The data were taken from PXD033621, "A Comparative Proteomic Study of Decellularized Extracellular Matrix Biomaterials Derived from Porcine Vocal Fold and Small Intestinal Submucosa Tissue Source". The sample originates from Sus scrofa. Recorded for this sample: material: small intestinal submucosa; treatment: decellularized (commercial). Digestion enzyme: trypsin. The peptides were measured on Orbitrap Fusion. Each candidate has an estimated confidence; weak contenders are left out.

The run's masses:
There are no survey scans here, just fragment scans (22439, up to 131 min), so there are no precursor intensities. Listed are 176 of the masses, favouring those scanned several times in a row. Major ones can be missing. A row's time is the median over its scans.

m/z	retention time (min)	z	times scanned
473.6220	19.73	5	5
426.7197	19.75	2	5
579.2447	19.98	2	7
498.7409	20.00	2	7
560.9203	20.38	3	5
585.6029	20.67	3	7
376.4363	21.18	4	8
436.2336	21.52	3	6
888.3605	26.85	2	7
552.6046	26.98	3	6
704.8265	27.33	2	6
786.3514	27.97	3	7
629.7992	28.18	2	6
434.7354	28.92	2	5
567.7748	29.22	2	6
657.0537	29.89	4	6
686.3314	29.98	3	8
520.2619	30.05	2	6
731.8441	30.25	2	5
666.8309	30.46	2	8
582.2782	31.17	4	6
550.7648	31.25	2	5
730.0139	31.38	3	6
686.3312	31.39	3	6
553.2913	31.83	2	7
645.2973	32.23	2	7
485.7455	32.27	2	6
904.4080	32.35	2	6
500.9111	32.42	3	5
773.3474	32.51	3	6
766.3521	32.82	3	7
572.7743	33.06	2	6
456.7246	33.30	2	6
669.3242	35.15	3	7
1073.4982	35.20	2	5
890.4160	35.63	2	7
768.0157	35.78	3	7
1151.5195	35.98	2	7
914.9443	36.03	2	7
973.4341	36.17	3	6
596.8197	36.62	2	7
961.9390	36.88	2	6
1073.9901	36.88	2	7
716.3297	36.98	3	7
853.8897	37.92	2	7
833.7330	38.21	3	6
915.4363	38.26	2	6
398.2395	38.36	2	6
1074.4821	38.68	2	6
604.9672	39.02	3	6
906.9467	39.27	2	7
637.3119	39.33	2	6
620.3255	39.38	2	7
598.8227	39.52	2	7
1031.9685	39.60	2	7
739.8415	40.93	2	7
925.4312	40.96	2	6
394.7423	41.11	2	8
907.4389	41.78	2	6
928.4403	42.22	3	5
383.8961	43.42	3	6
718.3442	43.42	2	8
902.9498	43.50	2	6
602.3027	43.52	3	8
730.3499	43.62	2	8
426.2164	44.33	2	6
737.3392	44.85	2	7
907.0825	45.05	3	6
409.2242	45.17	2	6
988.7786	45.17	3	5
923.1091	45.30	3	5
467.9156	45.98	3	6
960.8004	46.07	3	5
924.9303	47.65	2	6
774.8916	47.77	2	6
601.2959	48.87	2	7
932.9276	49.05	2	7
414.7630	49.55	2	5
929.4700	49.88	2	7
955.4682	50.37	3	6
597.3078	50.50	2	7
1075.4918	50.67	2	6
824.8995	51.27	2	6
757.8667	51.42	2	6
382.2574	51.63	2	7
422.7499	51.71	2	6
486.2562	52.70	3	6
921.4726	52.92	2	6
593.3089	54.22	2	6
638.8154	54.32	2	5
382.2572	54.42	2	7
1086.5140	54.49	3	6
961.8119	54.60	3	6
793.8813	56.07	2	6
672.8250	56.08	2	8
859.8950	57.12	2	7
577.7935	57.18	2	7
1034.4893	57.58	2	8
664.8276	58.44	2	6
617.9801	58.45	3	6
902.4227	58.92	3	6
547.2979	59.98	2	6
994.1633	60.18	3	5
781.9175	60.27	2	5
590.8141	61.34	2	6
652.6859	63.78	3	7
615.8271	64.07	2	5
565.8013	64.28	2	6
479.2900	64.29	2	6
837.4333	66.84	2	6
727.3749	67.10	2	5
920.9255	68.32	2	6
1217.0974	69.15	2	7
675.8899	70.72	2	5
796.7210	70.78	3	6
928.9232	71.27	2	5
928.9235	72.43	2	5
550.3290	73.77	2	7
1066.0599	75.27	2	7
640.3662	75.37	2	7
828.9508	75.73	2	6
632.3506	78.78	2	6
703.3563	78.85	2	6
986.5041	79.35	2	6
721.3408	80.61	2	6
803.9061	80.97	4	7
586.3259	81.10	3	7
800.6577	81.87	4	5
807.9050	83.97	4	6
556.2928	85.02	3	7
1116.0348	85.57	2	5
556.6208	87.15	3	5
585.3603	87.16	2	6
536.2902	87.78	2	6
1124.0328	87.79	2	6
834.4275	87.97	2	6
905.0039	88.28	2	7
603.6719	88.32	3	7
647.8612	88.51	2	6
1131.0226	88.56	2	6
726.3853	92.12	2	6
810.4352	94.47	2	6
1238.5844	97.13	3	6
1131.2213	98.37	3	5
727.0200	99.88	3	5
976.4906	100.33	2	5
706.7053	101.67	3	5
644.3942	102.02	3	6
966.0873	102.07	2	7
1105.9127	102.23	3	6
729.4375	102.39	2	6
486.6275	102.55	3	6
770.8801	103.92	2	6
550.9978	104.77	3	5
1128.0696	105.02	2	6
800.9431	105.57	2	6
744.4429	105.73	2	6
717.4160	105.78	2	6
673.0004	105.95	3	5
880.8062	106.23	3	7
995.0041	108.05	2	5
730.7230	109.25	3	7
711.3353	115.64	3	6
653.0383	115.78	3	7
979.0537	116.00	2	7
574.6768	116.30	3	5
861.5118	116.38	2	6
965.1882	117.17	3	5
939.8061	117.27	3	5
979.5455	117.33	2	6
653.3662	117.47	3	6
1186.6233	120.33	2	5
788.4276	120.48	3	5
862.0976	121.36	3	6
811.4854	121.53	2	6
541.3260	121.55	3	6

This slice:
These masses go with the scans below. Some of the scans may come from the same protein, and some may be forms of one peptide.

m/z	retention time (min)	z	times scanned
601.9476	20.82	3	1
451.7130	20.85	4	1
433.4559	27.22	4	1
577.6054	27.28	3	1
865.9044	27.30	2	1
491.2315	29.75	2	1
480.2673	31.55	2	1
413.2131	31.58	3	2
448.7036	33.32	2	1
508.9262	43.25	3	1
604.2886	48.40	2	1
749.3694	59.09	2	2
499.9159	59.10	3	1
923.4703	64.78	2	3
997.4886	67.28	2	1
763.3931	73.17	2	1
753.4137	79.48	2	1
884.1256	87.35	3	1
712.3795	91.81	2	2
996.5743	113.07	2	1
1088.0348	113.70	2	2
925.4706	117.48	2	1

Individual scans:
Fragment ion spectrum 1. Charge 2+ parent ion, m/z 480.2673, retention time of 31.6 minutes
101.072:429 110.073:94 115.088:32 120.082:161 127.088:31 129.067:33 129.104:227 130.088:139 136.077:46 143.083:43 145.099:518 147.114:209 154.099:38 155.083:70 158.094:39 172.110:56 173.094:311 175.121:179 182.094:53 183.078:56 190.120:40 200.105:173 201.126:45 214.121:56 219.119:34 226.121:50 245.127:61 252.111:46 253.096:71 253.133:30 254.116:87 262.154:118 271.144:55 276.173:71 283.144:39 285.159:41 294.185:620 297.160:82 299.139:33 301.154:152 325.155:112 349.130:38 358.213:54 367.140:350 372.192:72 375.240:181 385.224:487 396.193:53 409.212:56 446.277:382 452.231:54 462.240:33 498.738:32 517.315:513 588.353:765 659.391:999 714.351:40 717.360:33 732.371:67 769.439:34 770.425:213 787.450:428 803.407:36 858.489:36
ID: TAQAAAALSR (99%)
From: Galactokinase (GALK1, A0A5G2QDU1)
Ions assigned: 175.12 y1 +R, 262.15 y2 +S, 375.24 y3 +L, 446.28 y4 +A, 517.32 y5 +A, 588.35 y6 +A, 659.39 y7 +A, 787.45 y8 +Q, 858.49 y9 +A, 173.09 b2 +TA, 301.15 b3 +Q, 372.19 b4 +A, 158.09 y1-17, 245.13 y2-17, 358.21 y3-17, 769.44 y8-18, 770.43 y8-17, 385.22 y8-18(2+), 155.08 b2-18, 283.14 b3-18, 145.10 a2, 115.09 internal AA-28, 143.08 internal AA, 172.11 internal AQ-28, 200.11 internal AQ, 201.13 internal LS, 214.12 internal AAA, 271.14 internal AQA, 285.16 internal AAAA, 101.07 imm. Q

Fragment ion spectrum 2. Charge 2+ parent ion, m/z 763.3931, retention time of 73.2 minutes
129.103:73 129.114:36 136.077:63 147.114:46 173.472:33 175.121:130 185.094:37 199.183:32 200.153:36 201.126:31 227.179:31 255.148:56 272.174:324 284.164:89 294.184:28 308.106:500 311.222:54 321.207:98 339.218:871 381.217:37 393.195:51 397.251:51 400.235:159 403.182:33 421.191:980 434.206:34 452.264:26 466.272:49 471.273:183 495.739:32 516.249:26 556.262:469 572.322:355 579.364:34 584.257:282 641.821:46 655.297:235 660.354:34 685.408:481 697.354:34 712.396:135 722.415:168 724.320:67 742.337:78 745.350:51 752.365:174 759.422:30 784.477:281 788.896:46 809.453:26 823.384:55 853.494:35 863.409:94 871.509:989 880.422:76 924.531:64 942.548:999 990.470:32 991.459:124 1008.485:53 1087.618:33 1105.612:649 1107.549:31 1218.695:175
ID: RC[+47.9847]LYASVLTAQPR (85%)
From: Elongation factor 2 (A0A8D1M3L4)
Ions assigned: 175.12 y1 +R, 272.17 y2 +P, 400.24 y3 +Q, 471.27 y4 +A, 572.32 y5 +T, 685.41 y6 +L, 784.48 y7 +V, 871.51 y8 +S, 942.55 y9 +A, 1105.61 y10 +Y, 1218.70 y11 +L, 308.11 b2 +RC[+47.9847], 421.19 b3 +L, 584.26 b4 +Y, 655.30 b5 +A, 255.15 y2-17, 853.49 y8-18, 924.53 y9-18, 403.18 b3-18, 724.32 b6-18, 823.38 b7-18, 129.11 a1, 393.20 a3, 556.26 a4, 136.08 imm. Y

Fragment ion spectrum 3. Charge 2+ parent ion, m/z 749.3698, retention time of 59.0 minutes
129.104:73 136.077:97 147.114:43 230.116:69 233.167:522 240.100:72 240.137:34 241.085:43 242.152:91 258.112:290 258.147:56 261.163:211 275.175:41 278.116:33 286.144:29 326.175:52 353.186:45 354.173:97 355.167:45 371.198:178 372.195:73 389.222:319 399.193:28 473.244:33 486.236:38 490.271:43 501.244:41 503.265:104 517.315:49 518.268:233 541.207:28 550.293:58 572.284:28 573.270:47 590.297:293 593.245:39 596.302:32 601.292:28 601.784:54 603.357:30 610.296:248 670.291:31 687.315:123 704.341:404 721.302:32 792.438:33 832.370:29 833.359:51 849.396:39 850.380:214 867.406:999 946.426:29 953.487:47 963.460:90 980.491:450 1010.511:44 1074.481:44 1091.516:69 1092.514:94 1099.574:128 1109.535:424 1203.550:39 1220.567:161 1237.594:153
ID: FLQEIYNSNNQK (99%)
From: Fibrinogen gamma chain (FGG, A0A8D1JIK3)
Ions assigned: 147.11 y1 +K, 275.18 y2 +Q, 503.27 y4 +NN, 590.30 y5 +S, 704.34 y6 +N, 867.41 y7 +Y, 980.49 y8 +I, 1237.59 y10 +QE, 261.16 b2 +FL, 389.22 b3 +Q, 518.27 b4 +E, 1109.54 b9, 129.10 y1-18, 258.15 y2-17, 486.24 y4-17, 572.28 y5-18, 573.27 y5-17, 687.32 y6-17, 849.40 y7-18, 850.38 y7-17, 963.46 y8-17, 1220.57 y10-17, 610.30 y10-18(2+), 372.20 b3-17, 501.24 b4-17, 1092.51 b9-17, 233.17 a2, 490.27 a4, 230.12 internal QE-28, 240.10 internal QE-18, 242.15 internal LQ, 258.11 internal QE, 278.12 internal YN, 353.19 internal LQE-18, 371.20 internal LQE, 136.08 imm. Y

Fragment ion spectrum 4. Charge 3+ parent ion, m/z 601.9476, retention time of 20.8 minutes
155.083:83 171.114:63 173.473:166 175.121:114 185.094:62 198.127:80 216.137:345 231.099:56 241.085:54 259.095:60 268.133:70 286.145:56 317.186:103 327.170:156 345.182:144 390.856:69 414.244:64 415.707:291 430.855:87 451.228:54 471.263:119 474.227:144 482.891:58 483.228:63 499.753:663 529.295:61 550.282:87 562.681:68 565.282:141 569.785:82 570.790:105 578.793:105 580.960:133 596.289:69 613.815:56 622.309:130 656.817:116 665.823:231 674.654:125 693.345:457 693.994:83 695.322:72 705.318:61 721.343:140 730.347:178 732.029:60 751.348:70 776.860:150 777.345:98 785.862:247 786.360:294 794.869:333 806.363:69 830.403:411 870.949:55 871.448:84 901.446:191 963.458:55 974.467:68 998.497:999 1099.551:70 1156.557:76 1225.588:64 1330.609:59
ID: SKEESSGTPAHQM[+31.9898]NLR (85%)
From: FERM domain containing kindlin 2 (FERMT2, A0A8D1VA11)
Ions assigned: 175.12 y1 +R, 565.28 y4 +M[+31.9898]NL, 693.35 y5 +Q, 830.40 y6 +H, 415.71 y6(2+), 901.45 y7 +A, 451.23 y7(2+), 998.50 y8 +P, 499.75 y8(2+), 1099.55 y9 +T, 550.28 y9(2+), 1156.56 y10 +G, 578.79 y10(2+), 622.31 y11(2+) +S, 665.82 y12(2+) +S, 730.35 y13(2+) +E, 794.87 y14(2+) +E, 216.14 b2 +SK, 345.18 b3 +E, 474.23 b4 +E, 705.32 b7 +SSG, 806.36 b8 +T, 974.47 b10 +PA, 569.79 y10-18(2+), 1225.59 y11-18, 656.82 y12-18(2+), 721.34 y13-18(2+), 785.86 y14-18(2+), 786.36 y14-17(2+), 198.13 b2-18, 327.17 b3-18, 317.19 a3, 596.29 precursor-17(3+), 231.10 internal EE-28, 241.09 internal EE-18, 259.10 internal EE

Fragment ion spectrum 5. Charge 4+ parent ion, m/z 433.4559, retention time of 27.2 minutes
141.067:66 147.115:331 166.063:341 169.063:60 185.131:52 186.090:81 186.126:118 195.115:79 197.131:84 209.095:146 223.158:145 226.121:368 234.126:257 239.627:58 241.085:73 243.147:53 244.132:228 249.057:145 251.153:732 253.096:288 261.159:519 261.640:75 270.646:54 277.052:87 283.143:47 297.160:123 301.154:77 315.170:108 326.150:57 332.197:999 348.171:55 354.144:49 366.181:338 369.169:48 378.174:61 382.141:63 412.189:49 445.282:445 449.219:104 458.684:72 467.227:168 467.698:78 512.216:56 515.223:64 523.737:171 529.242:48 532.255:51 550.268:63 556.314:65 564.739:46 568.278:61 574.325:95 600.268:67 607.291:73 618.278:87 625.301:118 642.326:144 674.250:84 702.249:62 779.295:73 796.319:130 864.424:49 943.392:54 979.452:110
ID: IHDTTGKDC[+58.0055]QEIANK (99%)
From: Fibrinogen gamma chain (FGG, A0A8D1JIK3)
Ions assigned: 147.12 y1 +K, 261.16 y2 +N, 332.20 y3 +A, 445.28 y4 +I, 574.33 y5 +E, 251.15 b2 +IH, 366.18 b3 +D, 467.23 b4 +T, 568.28 b5 +T, 625.30 b6 +G, 515.22 b9(2+) +KDC[+58.0055], 243.15 y2-18, 244.13 y2-17, 315.17 y3-17, 556.31 y5-18, 348.17 b3-18, 449.22 b4-18, 550.27 b5-18, 607.29 b6-18, 223.16 a2, 185.13 internal IA, 186.09 internal AN, 186.13 internal GK, 249.06 internal DC[+58.0055]-28, 253.10 internal HD, 277.05 internal DC[+58.0055], 301.15 internal GKD, 354.14 internal HDT

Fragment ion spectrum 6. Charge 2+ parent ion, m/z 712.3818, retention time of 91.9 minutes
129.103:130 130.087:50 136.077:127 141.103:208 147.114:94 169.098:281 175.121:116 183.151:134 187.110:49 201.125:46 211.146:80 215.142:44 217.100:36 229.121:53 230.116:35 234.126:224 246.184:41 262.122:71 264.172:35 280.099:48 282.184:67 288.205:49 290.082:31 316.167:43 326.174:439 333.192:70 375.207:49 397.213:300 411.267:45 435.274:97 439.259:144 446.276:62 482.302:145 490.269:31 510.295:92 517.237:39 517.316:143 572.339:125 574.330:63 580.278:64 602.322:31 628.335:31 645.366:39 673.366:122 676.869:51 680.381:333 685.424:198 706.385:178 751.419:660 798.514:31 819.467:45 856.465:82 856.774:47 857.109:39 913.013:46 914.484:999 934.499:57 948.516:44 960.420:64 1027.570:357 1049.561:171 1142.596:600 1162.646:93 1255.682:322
ID: APLDLYAYALASR (99%)
From: Galectin-3-binding protein (A0A8D0T0P5)
Ions assigned: 175.12 y1 +R, 333.19 y3 +AS, 446.28 y4 +L, 517.32 y5 +A, 680.38 y6 +Y, 751.42 y7 +A, 914.48 y8 +Y, 1027.57 y9 +L, 1142.60 y10 +D, 1255.68 y11 +L, 676.87 y12(2+) +P, 169.10 b2 +AP, 282.18 b3 +L, 397.21 b4 +D, 510.30 b5 +L, 673.37 b6 +Y, 316.17 y3-17, 264.17 b3-18, 141.10 a2, 482.30 a5, 645.37 a6, 183.15 internal PL-28, 201.13 internal LD-28, 211.15 internal PL, 229.12 internal LD, 326.17 internal PLD, 439.26 internal PLDL, 602.32 internal PLDLY, 136.08 imm. Y

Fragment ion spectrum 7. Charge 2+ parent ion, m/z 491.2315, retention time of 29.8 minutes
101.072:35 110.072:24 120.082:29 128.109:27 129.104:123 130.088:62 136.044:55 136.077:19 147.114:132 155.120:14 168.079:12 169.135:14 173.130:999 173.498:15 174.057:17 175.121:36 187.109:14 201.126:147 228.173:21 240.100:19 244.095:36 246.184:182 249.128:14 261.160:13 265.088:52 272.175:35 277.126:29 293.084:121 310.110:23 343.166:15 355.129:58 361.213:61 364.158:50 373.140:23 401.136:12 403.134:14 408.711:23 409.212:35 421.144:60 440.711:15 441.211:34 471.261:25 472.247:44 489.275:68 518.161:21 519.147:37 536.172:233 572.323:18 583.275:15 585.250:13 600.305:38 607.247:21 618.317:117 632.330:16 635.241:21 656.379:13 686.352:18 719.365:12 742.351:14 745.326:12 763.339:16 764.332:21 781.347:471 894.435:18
ID: SLM[+31.9898]EQDVK (90%)
From: FERM domain containing kindlin 2 (FERMT2, A0A8D1VA11)
Ions assigned: 147.11 y1 +K, 246.18 y2 +V, 361.21 y3 +D, 489.28 y4 +Q, 618.32 y5 +E, 781.35 y6 +M[+31.9898], 894.44 y7 +L, 201.13 b2 +SL, 364.16 b3 +M[+31.9898], 129.10 y1-18, 130.09 y1-17, 228.17 y2-18, 471.26 y4-18, 472.25 y4-17, 600.31 y5-18, 763.34 y6-18, 173.13 a2, 244.10 internal QD, 249.13 internal LM[+31.9898]-28, 265.09 internal M[+31.9898]E-28, 277.13 internal LM[+31.9898], 293.08 internal M[+31.9898]E, 343.17 internal QDV, 355.13 internal EQD-18, 373.14 internal EQD, 403.13 internal M[+31.9898]EQ-18, 421.14 internal M[+31.9898]EQ, 536.17 internal M[+31.9898]EQD, 101.07 imm. Q

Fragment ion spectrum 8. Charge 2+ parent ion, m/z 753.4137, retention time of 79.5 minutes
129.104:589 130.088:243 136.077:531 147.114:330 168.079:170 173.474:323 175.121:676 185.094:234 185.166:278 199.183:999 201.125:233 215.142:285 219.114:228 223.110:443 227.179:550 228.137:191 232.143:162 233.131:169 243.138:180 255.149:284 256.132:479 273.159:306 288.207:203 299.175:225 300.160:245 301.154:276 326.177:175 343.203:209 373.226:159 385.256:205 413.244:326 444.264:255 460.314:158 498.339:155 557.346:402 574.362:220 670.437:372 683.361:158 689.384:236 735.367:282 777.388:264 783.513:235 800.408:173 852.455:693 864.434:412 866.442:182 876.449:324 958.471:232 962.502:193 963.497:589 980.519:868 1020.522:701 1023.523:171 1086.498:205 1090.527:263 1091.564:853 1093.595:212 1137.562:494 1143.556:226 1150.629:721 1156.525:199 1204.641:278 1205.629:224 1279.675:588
ID: ILEGIQYDNSILK (99%)
From: IKBKB interacting protein (IKBIP, A0A8D1S598)
Ions assigned: 147.11 y1 +K, 460.31 y4 +SIL, 574.36 y5 +N, 689.38 y6 +D, 852.46 y7 +Y, 980.52 y8 +Q, 1093.60 y9 +I, 1150.63 y10 +G, 1279.68 y11 +E, 227.18 b2 +IL, 413.24 b4 +EG, 129.10 y1-18, 130.09 y1-17, 962.50 y8-18, 963.50 y8-17, 800.41 b7-17, 199.18 a2, 299.18 internal GIQ, 300.16 internal LEG, 136.08 imm. Y

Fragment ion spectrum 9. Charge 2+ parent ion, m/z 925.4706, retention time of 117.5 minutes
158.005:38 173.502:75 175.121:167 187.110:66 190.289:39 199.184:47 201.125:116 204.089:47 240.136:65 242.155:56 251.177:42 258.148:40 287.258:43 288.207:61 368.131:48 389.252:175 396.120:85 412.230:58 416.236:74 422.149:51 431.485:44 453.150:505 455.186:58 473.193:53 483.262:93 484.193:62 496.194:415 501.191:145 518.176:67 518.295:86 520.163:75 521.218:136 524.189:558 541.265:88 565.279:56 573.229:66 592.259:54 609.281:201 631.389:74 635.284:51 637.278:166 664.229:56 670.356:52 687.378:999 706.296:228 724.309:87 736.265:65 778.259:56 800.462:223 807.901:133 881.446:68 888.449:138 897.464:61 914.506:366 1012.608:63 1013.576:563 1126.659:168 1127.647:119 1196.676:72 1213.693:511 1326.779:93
ID: C[+47.9847]PFGALSIVNLPSNLEK (85%)
From: ATP-binding cassette sub-family E member 1 (ABCE1, A0A5G2QNL9)
Ions assigned: 687.38 y6, 800.46 y7 +L, 914.51 y8 +N, 1013.58 y9 +V, 1126.66 y10 +I, 1213.69 y11 +S, 1326.78 y12 +L, 453.15 b4, 524.19 b5 +A, 637.28 b6 +L, 724.31 b7 +S, 258.15 y2-18, 670.36 y6-17, 1196.68 y11-17, 706.30 b7-18, 368.13 a3, 496.19 a5, 609.28 a6, 201.13 internal LS, 242.16 internal GAL, 541.27 internal PSNLE

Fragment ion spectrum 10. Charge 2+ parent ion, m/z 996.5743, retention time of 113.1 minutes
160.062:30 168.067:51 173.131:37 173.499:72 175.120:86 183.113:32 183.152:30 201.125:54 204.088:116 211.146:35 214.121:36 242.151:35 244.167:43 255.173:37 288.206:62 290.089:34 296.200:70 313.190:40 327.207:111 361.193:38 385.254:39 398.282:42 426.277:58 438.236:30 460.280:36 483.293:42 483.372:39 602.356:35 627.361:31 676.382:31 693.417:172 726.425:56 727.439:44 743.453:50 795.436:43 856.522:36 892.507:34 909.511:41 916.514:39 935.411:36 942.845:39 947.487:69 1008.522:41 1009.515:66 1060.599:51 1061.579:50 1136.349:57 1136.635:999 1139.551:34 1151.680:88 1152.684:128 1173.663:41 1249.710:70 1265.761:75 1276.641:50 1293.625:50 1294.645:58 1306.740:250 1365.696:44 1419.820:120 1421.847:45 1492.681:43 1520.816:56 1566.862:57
ID: LVNVFLGIPFAQPPLGPGR (99%)
From: Carboxylic ester hydrolase (CES3, A0A5G2REZ9)
Ions assigned: 175.12 y1 +R, 693.42 y7, 892.51 y9 +AQ, 1136.64 y11 +PF, 1249.71 y12 +I, 1306.74 y13 +G, 1419.82 y14 +L, 327.21 b3 +LVN, 426.28 b4 +V, 743.45 b7 +FLG, 856.52 b8 +I, 676.38 y7-17, 438.24 y9-17(2+), 726.43 b7-17, 398.28 a4, 183.15 internal IP-28, 211.15 internal IP, 214.12 internal VN, 313.19 internal VNV, 361.19 internal NVF

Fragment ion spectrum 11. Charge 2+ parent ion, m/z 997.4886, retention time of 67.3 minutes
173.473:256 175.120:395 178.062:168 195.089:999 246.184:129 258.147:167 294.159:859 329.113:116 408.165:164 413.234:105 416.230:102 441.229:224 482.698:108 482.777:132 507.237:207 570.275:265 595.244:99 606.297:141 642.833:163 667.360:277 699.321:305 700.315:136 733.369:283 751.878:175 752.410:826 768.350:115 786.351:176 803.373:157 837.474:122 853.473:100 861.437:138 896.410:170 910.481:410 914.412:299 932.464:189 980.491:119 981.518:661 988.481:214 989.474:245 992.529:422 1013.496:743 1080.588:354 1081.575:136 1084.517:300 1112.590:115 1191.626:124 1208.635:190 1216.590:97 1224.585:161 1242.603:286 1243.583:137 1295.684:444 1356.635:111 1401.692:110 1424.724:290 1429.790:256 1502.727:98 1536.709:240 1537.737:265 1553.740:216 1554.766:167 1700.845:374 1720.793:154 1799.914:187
ID: GHVFEESQVAGTP[+15.9949]M[+15.9949]FVVK (70%)
From: Elongation factor 2 (A0A8D1M3L4), if the peptide is right
Ions assigned: 246.18 y2 +VK, 752.41 y6, 910.48 y8 +GT, 981.52 y9 +A, 1080.59 y10 +V, 1208.64 y11 +Q, 1295.68 y12 +S, 1424.72 y13 +E, 1700.85 y15 +FE, 1799.91 y16 +V, 195.09 b2 +GH, 294.16 b3 +V, 441.23 b4 +F, 570.28 b5 +E, 699.32 b6 +E, 786.35 b7 +S, 914.41 b8 +Q, 1084.52 b10 +VA, 1242.60 b12 +GT, 1191.63 y11-17, 896.41 b8-18, 1224.59 b12-18, 413.23 a4, 408.17 internal P[+15.9949]M[+15.9949]F, 507.24 internal P[+15.9949]M[+15.9949]FV

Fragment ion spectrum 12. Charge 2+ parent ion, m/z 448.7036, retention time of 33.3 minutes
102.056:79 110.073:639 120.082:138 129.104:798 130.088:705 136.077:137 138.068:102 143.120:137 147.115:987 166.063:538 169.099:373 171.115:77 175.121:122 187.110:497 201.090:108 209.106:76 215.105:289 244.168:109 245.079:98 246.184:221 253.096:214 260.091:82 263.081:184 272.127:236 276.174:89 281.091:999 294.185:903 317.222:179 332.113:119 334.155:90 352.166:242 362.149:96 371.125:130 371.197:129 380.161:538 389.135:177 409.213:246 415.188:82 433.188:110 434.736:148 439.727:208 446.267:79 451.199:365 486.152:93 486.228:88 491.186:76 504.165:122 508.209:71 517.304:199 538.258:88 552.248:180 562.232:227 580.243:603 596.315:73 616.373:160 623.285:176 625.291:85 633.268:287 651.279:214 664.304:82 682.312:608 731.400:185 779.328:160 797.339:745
ID: VDGSEDFK (99%)
From: Fibrinogen gamma chain (FGG, A0A8D1JIK3)
Ions assigned: 147.12 y1 +K, 294.19 y2 +F, 409.21 y3 +D, 538.26 y4 +E, 625.29 y5 +S, 682.31 y6 +G, 797.34 y7 +D, 215.11 b2 +VD, 272.13 b3 +G, 129.10 y1-18, 130.09 y1-17, 276.17 y2-18, 664.30 y6-18, 779.33 y7-18, 187.11 a2, 260.09 internal DGS, 332.11 internal SED, 389.14 internal DGSE, 102.06 imm. E, 120.08 imm. F

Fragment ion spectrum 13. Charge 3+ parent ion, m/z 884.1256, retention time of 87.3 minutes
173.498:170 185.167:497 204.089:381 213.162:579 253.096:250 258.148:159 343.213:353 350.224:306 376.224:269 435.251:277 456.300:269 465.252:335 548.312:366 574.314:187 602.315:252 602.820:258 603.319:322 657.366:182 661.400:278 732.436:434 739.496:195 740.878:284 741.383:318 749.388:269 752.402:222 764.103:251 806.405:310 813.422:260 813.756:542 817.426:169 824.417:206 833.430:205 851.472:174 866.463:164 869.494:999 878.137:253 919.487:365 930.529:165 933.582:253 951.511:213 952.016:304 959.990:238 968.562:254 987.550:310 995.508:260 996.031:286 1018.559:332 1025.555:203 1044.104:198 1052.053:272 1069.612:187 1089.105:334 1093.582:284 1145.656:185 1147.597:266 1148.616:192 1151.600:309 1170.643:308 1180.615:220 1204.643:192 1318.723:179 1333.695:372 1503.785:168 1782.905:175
ID: VIHDHFGIVEGLM[+31.9898]TTVHAITATQK (90%)
From: Glyceraldehyde-3-phosphate dehydrogenase (GAPDH, P00355)
Ions assigned: 376.22 y3 +TQK, 548.31 y5 +TA, 661.40 y6 +I, 732.44 y7 +A, 869.49 y8 +H, 435.25 y8(2+), 968.56 y9 +V, 1069.61 y10 +T, 1333.70 y12 +M[+31.9898]T, 1503.79 y14 +GL, 752.40 y14(2+), 866.46 y16(2+) +VE, 951.51 y18(2+) +GI, 1093.58 y20(2+) +HF, 813.42 y22(3+) +HD, 213.16 b2 +VI, 350.22 b3 +H, 465.25 b4 +D, 602.32 b5 +H, 749.39 b6 +F, 806.41 b7 +G, 919.49 b8 +I, 1018.56 b9 +V, 1147.60 b10 +E, 602.82 b11(2+) +G, 740.88 b13(2+) +LM[+31.9898], 959.99 b17(2+), 995.51 b18(2+) +A, 1052.05 b19(2+) +I, 258.15 y2-17, 185.17 a2, 574.31 a5, 878.14 precursor-18(3+), 253.10 internal HD, 603.32 b11(2+)+i, 741.38 b13(2+)+i, 813.76 y22(3+)+i, 952.02 y18(2+)+i

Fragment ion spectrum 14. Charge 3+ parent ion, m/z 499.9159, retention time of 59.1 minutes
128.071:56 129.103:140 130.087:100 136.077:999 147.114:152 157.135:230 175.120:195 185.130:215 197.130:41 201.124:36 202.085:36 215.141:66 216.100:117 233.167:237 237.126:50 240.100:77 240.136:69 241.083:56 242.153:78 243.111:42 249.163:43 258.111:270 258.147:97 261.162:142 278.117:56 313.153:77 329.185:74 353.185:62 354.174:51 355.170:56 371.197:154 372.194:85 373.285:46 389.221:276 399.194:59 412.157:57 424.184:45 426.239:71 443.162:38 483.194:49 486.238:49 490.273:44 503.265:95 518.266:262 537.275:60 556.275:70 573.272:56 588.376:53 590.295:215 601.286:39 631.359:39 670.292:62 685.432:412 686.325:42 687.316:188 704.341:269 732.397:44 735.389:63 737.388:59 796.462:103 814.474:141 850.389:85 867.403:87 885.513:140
The same neutral mass as scan 3, at another charge and at about the same time. Recurring here: scan 3's b2, b3, b4, y1, y4, y5, y6 and y7.
ID: FLQEIYNSNNQK (99%)
From: Fibrinogen gamma chain (FGG, A0A8D1JIK3)
Ions assigned: 147.11 y1 +K, 503.27 y4 +NNQ, 590.30 y5 +S, 704.34 y6 +N, 867.40 y7 +Y, 261.16 b2 +FL, 389.22 b3 +Q, 518.27 b4 +E, 129.10 y1-18, 130.09 y1-17, 258.15 y2-17, 486.24 y4-17, 573.27 y5-17, 686.33 y6-18, 687.32 y6-17, 372.19 b3-17, 233.17 a2, 490.27 a4, 202.09 internal NS, 240.10 internal QE-18, 242.15 internal LQ, 243.11 internal NQ, 258.11 internal QE, 278.12 internal YN, 353.19 internal LQE-18, 371.20 internal LQE, 136.08 imm. Y

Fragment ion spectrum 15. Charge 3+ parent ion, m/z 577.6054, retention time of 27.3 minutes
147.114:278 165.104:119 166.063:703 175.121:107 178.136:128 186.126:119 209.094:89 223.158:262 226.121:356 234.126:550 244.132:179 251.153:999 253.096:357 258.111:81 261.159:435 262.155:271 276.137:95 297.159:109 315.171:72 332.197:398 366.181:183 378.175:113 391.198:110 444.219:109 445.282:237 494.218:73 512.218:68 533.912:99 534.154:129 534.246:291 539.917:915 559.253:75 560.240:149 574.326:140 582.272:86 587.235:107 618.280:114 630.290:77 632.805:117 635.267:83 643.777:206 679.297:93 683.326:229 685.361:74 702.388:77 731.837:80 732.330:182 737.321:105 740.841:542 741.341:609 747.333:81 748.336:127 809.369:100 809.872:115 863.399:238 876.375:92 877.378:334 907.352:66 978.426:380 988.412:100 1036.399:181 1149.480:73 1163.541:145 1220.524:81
Same neutral mass as scan 5, in a different charge state and at about the same time. Shared peaks include that scan's b2, b3, y1, y2, y3, y4 and y5.
ID: IHDTTGKDC[+58.0055]QEIANK (99%)
From: Fibrinogen gamma chain (FGG, A0A8D1JIK3)
Ions assigned: 147.11 y1 +K, 261.16 y2 +N, 332.20 y3 +A, 445.28 y4 +I, 574.33 y5 +E, 702.39 y6 +Q, 863.40 y7 +C[+58.0055], 978.43 y8 +D, 1163.54 y10 +GK, 582.27 y10(2+), 632.81 y11(2+) +T, 683.33 y12(2+) +T, 740.84 y13(2+) +D, 809.37 y14(2+) +H, 539.92 y14(3+), 251.15 b2 +IH, 366.18 b3 +D, 643.78 b11(2+), 244.13 y2-17, 315.17 y3-17, 685.36 y6-17, 731.84 y13-18(2+), 732.33 y13-17(2+), 635.27 b11-17(2+), 223.16 a2, 186.13 internal GK, 253.10 internal HD, 258.11 internal QE, 534.15 internal DC[+58.0055]QE, 741.34 y13(2+)+i, 809.87 y14(2+)+i

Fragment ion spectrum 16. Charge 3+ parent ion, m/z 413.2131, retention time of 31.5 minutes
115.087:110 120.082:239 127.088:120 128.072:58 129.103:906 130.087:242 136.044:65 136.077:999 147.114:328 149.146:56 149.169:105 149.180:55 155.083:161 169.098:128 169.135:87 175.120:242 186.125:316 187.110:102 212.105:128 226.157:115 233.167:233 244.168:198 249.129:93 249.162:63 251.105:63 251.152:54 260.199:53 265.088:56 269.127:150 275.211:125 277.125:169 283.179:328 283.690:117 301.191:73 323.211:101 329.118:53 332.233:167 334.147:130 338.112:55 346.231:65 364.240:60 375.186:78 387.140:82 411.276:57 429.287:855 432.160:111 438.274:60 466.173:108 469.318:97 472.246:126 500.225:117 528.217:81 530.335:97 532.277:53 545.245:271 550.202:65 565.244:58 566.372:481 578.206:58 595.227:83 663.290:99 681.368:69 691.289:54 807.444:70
ID: IM[+31.9898]GPNYTPGKK (90%)
From: Elongation factor 2 (A0A8D1M3L4)
Ions assigned: 147.11 y1 +K, 275.21 y2 +K, 332.23 y3 +G, 429.29 y4 +P, 530.34 y5 +T, 807.44 y7 +NY, 277.13 b2 +IM[+31.9898], 334.15 b3 +G, 545.25 b5 +PN, 129.10 y1-18, 130.09 y1-17, 411.28 y4-18, 528.22 b5-17, 691.29 b6-17, 249.13 a2, 269.13 internal GPN, 283.18 internal PGK, 432.16 internal M[+31.9898]GPN, 136.08 imm. Y

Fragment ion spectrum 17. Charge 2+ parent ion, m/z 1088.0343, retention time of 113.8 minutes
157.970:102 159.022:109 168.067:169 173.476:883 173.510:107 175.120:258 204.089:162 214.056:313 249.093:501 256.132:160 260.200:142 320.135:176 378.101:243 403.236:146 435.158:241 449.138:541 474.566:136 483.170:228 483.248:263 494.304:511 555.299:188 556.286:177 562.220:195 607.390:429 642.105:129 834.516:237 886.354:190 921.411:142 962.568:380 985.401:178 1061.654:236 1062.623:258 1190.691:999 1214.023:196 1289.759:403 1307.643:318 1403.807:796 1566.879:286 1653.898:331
ID: TM[+15.9949]ADSSYNVEVQNILSFLK (99%)
From: FERM domain containing kindlin 2 (FERMT2, A0A8D1VA11)
Ions assigned: 260.20 y2 +LK, 494.30 y4 +SF, 607.39 y5 +L, 834.52 y7 +NI, 962.57 y8 +Q, 1061.65 y9 +V, 1190.69 y10 +E, 1289.76 y11 +V, 1403.81 y12 +N, 1566.88 y13 +Y, 1653.90 y14 +S, 249.09 b2 +TM[+15.9949], 320.14 b3 +A, 435.16 b4 +D, 985.40 b9, 256.13 b3-64, 921.41 b9-64

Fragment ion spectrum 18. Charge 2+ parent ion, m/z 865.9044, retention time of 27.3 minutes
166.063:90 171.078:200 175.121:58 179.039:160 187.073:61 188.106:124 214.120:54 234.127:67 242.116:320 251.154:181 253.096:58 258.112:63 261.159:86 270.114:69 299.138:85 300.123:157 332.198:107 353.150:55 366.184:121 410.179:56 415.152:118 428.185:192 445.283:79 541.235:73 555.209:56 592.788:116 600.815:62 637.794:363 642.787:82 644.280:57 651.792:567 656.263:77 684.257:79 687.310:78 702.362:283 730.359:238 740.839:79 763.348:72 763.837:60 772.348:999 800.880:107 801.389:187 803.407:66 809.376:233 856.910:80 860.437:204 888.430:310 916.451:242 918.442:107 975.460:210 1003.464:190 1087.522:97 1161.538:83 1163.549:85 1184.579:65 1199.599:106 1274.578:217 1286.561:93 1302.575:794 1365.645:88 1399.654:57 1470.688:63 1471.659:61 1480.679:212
Same neutral mass as scan 15, at another charge and at about the same time. Recurring here: that scan's b2, b3, y2, y3, y4, y10, y13(2+) and y14(2+).
ID: IHDTTGKDC[+58.0055]QEIANK (90%)
From: Fibrinogen gamma chain (FGG, A0A8D1JIK3)
Ions assigned: 261.16 y2 +NK, 332.20 y3 +A, 445.28 y4 +I, 1163.55 y10, 1365.65 y12 +TT, 1480.68 y13 +D, 740.84 y13(2+), 809.38 y14(2+) +H, 251.15 b2 +IH, 366.18 b3 +D, 1286.56 b11, 1399.65 b12 +I, 1470.69 b13 +A, 856.91 precursor-18(2+)

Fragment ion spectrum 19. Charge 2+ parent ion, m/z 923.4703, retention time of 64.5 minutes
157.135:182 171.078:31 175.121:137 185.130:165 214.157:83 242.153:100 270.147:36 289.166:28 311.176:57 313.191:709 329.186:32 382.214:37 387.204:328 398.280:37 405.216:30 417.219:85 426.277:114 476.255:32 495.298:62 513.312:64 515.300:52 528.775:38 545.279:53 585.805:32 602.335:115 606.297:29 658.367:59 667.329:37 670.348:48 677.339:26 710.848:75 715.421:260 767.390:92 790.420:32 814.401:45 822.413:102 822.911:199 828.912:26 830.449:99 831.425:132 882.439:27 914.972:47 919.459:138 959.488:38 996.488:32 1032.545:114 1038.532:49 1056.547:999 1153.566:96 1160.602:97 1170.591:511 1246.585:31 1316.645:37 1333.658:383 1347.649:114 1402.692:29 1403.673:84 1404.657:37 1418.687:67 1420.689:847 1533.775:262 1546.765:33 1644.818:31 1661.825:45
ID: AIQISYNPEDLSKPDR (99%)
From: Fibrinogen gamma chain (FGG, A0A8D1JIK3)
Ions assigned: 175.12 y1 +R, 387.20 y3 +PD, 515.30 y4 +K, 602.34 y5 +S, 715.42 y6 +L, 830.45 y7 +D, 959.49 y8 +E, 1056.55 y9 +P, 528.78 y9(2+), 1170.59 y10 +N, 585.81 y10(2+), 1333.66 y11 +Y, 667.33 y11(2+), 1420.69 y12 +S, 710.85 y12(2+), 1533.78 y13 +I, 767.39 y13(2+), 1661.83 y14 +Q, 831.43 y14(2+), 185.13 b2 +AI, 313.19 b3 +Q, 426.28 b4 +I, 513.31 b5 +S, 790.42 b7 +YN, 1038.53 y9-18, 1153.57 y10-17, 1402.69 y12-18, 1403.67 y12-17, 1644.82 y14-17, 822.41 y14-18(2+), 822.91 y14-17(2+), 495.30 b5-18, 658.37 b6-18, 157.14 a2, 398.28 a4, 914.97 precursor-17(2+), 214.16 internal IQ-28, 242.15 internal IQ, 311.18 internal QIS-18, 329.19 internal QIS, 670.35 internal PEDLSK

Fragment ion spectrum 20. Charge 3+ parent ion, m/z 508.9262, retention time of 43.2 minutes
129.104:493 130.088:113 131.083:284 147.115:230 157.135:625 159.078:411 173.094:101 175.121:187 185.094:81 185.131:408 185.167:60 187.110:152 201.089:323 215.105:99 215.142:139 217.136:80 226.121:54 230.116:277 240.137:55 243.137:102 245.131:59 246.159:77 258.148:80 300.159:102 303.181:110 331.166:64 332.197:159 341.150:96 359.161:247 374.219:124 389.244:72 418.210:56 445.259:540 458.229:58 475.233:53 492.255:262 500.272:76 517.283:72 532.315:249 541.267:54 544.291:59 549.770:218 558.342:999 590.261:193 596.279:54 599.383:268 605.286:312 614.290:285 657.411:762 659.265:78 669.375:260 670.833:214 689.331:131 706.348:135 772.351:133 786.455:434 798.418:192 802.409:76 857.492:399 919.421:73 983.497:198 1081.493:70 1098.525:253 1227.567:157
ID: IAIEDGQQ[+0.9840]HSLGGAK (95%)
From: Fibrinogen gamma chain (FGG, A0A8D1JIK3)
Ions assigned: 147.12 y1 +K, 332.20 y4 +GGA, 532.32 y6 +SL, 669.38 y7 +H, 798.42 y8 +Q[+0.9840], 983.50 y10 +GQ, 492.26 y10(2+), 1098.53 y11 +D, 549.77 y11(2+), 1227.57 y12 +E, 614.29 y12(2+), 670.83 y13(2+) +I, 706.35 y14(2+) +A, 185.13 b2 +IA, 129.10 y1-18, 130.09 y1-17, 258.15 y3-17, 1081.49 y11-17, 605.29 y12-18(2+), 157.14 a2

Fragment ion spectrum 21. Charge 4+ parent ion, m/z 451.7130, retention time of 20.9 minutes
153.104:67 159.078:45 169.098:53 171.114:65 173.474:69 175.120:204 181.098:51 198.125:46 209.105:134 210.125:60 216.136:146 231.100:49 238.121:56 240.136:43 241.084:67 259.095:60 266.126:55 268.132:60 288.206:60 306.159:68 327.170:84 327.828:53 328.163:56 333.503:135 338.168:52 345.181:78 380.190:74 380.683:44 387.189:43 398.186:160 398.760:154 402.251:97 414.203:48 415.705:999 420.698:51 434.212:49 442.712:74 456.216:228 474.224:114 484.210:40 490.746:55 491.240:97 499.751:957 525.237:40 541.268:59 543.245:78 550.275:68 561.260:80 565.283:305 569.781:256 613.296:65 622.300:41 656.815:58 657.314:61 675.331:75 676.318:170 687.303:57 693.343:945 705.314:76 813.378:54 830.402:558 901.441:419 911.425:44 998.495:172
The same neutral mass as scan 4, in a different charge state and at about the same time. The peaks in common include that scan's y5, y6, y6(2+), y7, y8, y8(2+), y9(2+) and y11(2+).
ID: SKEESSGTPAHQM[+31.9898]NLR (90%)
From: FERM domain containing kindlin 2 (FERMT2, A0A8D1VA11)
Ions assigned: 175.12 y1 +R, 288.21 y2 +L, 402.25 y3 +N, 565.28 y4 +M[+31.9898], 693.34 y5 +Q, 830.40 y6 +H, 415.71 y6(2+), 901.44 y7 +A, 998.50 y8 +P, 499.75 y8(2+), 333.50 y8(3+), 550.28 y9(2+) +T, 622.30 y11(2+) +SG, 216.14 b2 +SK, 345.18 b3 +E, 474.22 b4 +E, 561.26 b5 +S, 705.31 b7 +SG, 676.32 y5-17, 813.38 y6-17, 442.71 y7-17(2+), 491.24 y8-17(2+), 541.27 y9-18(2+), 569.78 y10-18(2+), 613.30 y11-18(2+), 656.82 y12-18(2+), 198.13 b2-18, 327.17 b3-18, 456.22 b4-18, 543.25 b5-18, 687.30 b7-18, 159.08 internal GT, 169.10 internal PA, 209.11 internal AH, 231.10 internal EE-28, 241.08 internal EE-18, 259.10 internal EE, 266.13 internal HQ, 306.16 internal PAH, 387.19 internal KEE, 657.31 y12-18(2+)+i

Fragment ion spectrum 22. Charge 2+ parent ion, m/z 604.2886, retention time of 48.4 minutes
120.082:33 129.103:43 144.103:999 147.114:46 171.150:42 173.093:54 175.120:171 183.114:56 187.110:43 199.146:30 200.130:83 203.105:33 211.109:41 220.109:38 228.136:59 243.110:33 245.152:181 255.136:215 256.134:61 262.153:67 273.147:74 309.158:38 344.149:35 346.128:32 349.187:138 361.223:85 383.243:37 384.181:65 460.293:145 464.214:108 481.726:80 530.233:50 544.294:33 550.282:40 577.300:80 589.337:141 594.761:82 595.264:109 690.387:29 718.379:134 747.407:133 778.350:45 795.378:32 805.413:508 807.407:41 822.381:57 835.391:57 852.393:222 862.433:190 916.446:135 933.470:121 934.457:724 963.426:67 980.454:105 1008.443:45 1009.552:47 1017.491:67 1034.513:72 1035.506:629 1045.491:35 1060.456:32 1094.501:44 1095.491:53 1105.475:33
ID: INQGW[+31.9898]LDSSR (90%)
From: FERM domain containing kindlin 2 (FERMT2, A0A8D1VA11)
Ions assigned: 175.12 y1 +R, 262.15 y2 +S, 349.19 y3 +S, 464.21 y4 +D, 577.30 y5 +L, 795.38 y6 +W[+31.9898], 852.39 y7 +G, 980.45 y8 +Q, 1094.50 y9 +N, 228.14 b2 +IN, 778.35 y6-17, 963.43 y8-17, 481.73 y8-18(2+), 211.11 b2-17

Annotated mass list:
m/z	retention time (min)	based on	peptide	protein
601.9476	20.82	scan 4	SKEESSGTPAHQM[+31.9898]NLR	FERMT2
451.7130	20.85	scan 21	SKEESSGTPAHQM[+31.9898]NLR	FERMT2
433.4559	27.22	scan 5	IHDTTGKDC[+58.0055]QEIANK	FGG
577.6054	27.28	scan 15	IHDTTGKDC[+58.0055]QEIANK	FGG
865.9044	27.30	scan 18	IHDTTGKDC[+58.0055]QEIANK	FGG
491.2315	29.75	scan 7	SLM[+31.9898]EQDVK	FERMT2
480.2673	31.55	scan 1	TAQAAAALSR	GALK1
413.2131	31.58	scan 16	IM[+31.9898]GPNYTPGKK	Elongation factor 2 (A0A8D1M3L4)
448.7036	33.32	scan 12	VDGSEDFK	FGG
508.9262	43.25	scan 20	IAIEDGQQ[+0.9840]HSLGGAK	FGG
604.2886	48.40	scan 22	INQGW[+31.9898]LDSSR	FERMT2
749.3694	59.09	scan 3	FLQEIYNSNNQK	FGG
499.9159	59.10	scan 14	FLQEIYNSNNQK	FGG
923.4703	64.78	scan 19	AIQISYNPEDLSKPDR	FGG
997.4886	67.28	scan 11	GHVFEESQVAGTP[+15.9949]M[+15.9949]FVVK (uncertain)	Elongation factor 2 (A0A8D1M3L4), if the peptide is right
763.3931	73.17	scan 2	RC[+47.9847]LYASVLTAQPR	Elongation factor 2 (A0A8D1M3L4)
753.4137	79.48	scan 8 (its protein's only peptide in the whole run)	ILEGIQYDNSILK	IKBIP (rests on one peptide)
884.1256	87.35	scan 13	VIHDHFGIVEGLM[+31.9898]TTVHAITATQK	GAPDH
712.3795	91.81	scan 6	APLDLYAYALASR	Galectin-3-binding protein (A0A8D0T0P5)
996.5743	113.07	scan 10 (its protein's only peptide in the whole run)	LVNVFLGIPFAQPPLGPGR	CES3 (rests on one peptide)
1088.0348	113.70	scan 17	TM[+15.9949]ADSSYNVEVQNILSFLK	FERMT2
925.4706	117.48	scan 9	C[+47.9847]PFGALSIVNLPSNLEK	ABCE1

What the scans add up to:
- Scans 2 and 16: 2 peptides of Elongation factor 2 (A0A8D1M3L4). These scans cover residues 456-466 and 754-766 of its 885 residues. Scan 11 may belong here too.
- Scans 3, 5, 12, 14, 15, 18, 19 and 20: 5 peptides of Fibrinogen gamma chain (FGG, A0A8D1JIK3). These scans cover residues 90-105, 136-147, 172-186, 225-232 and 419-433 of its 454 residues.
- Scans 4, 7, 17, 21 and 22: 4 peptides of FERM domain containing kindlin 2 (FERMT2, A0A8D1VA11). These scans cover residues 336-353, 497-512 and 567-585 of its 768 residues.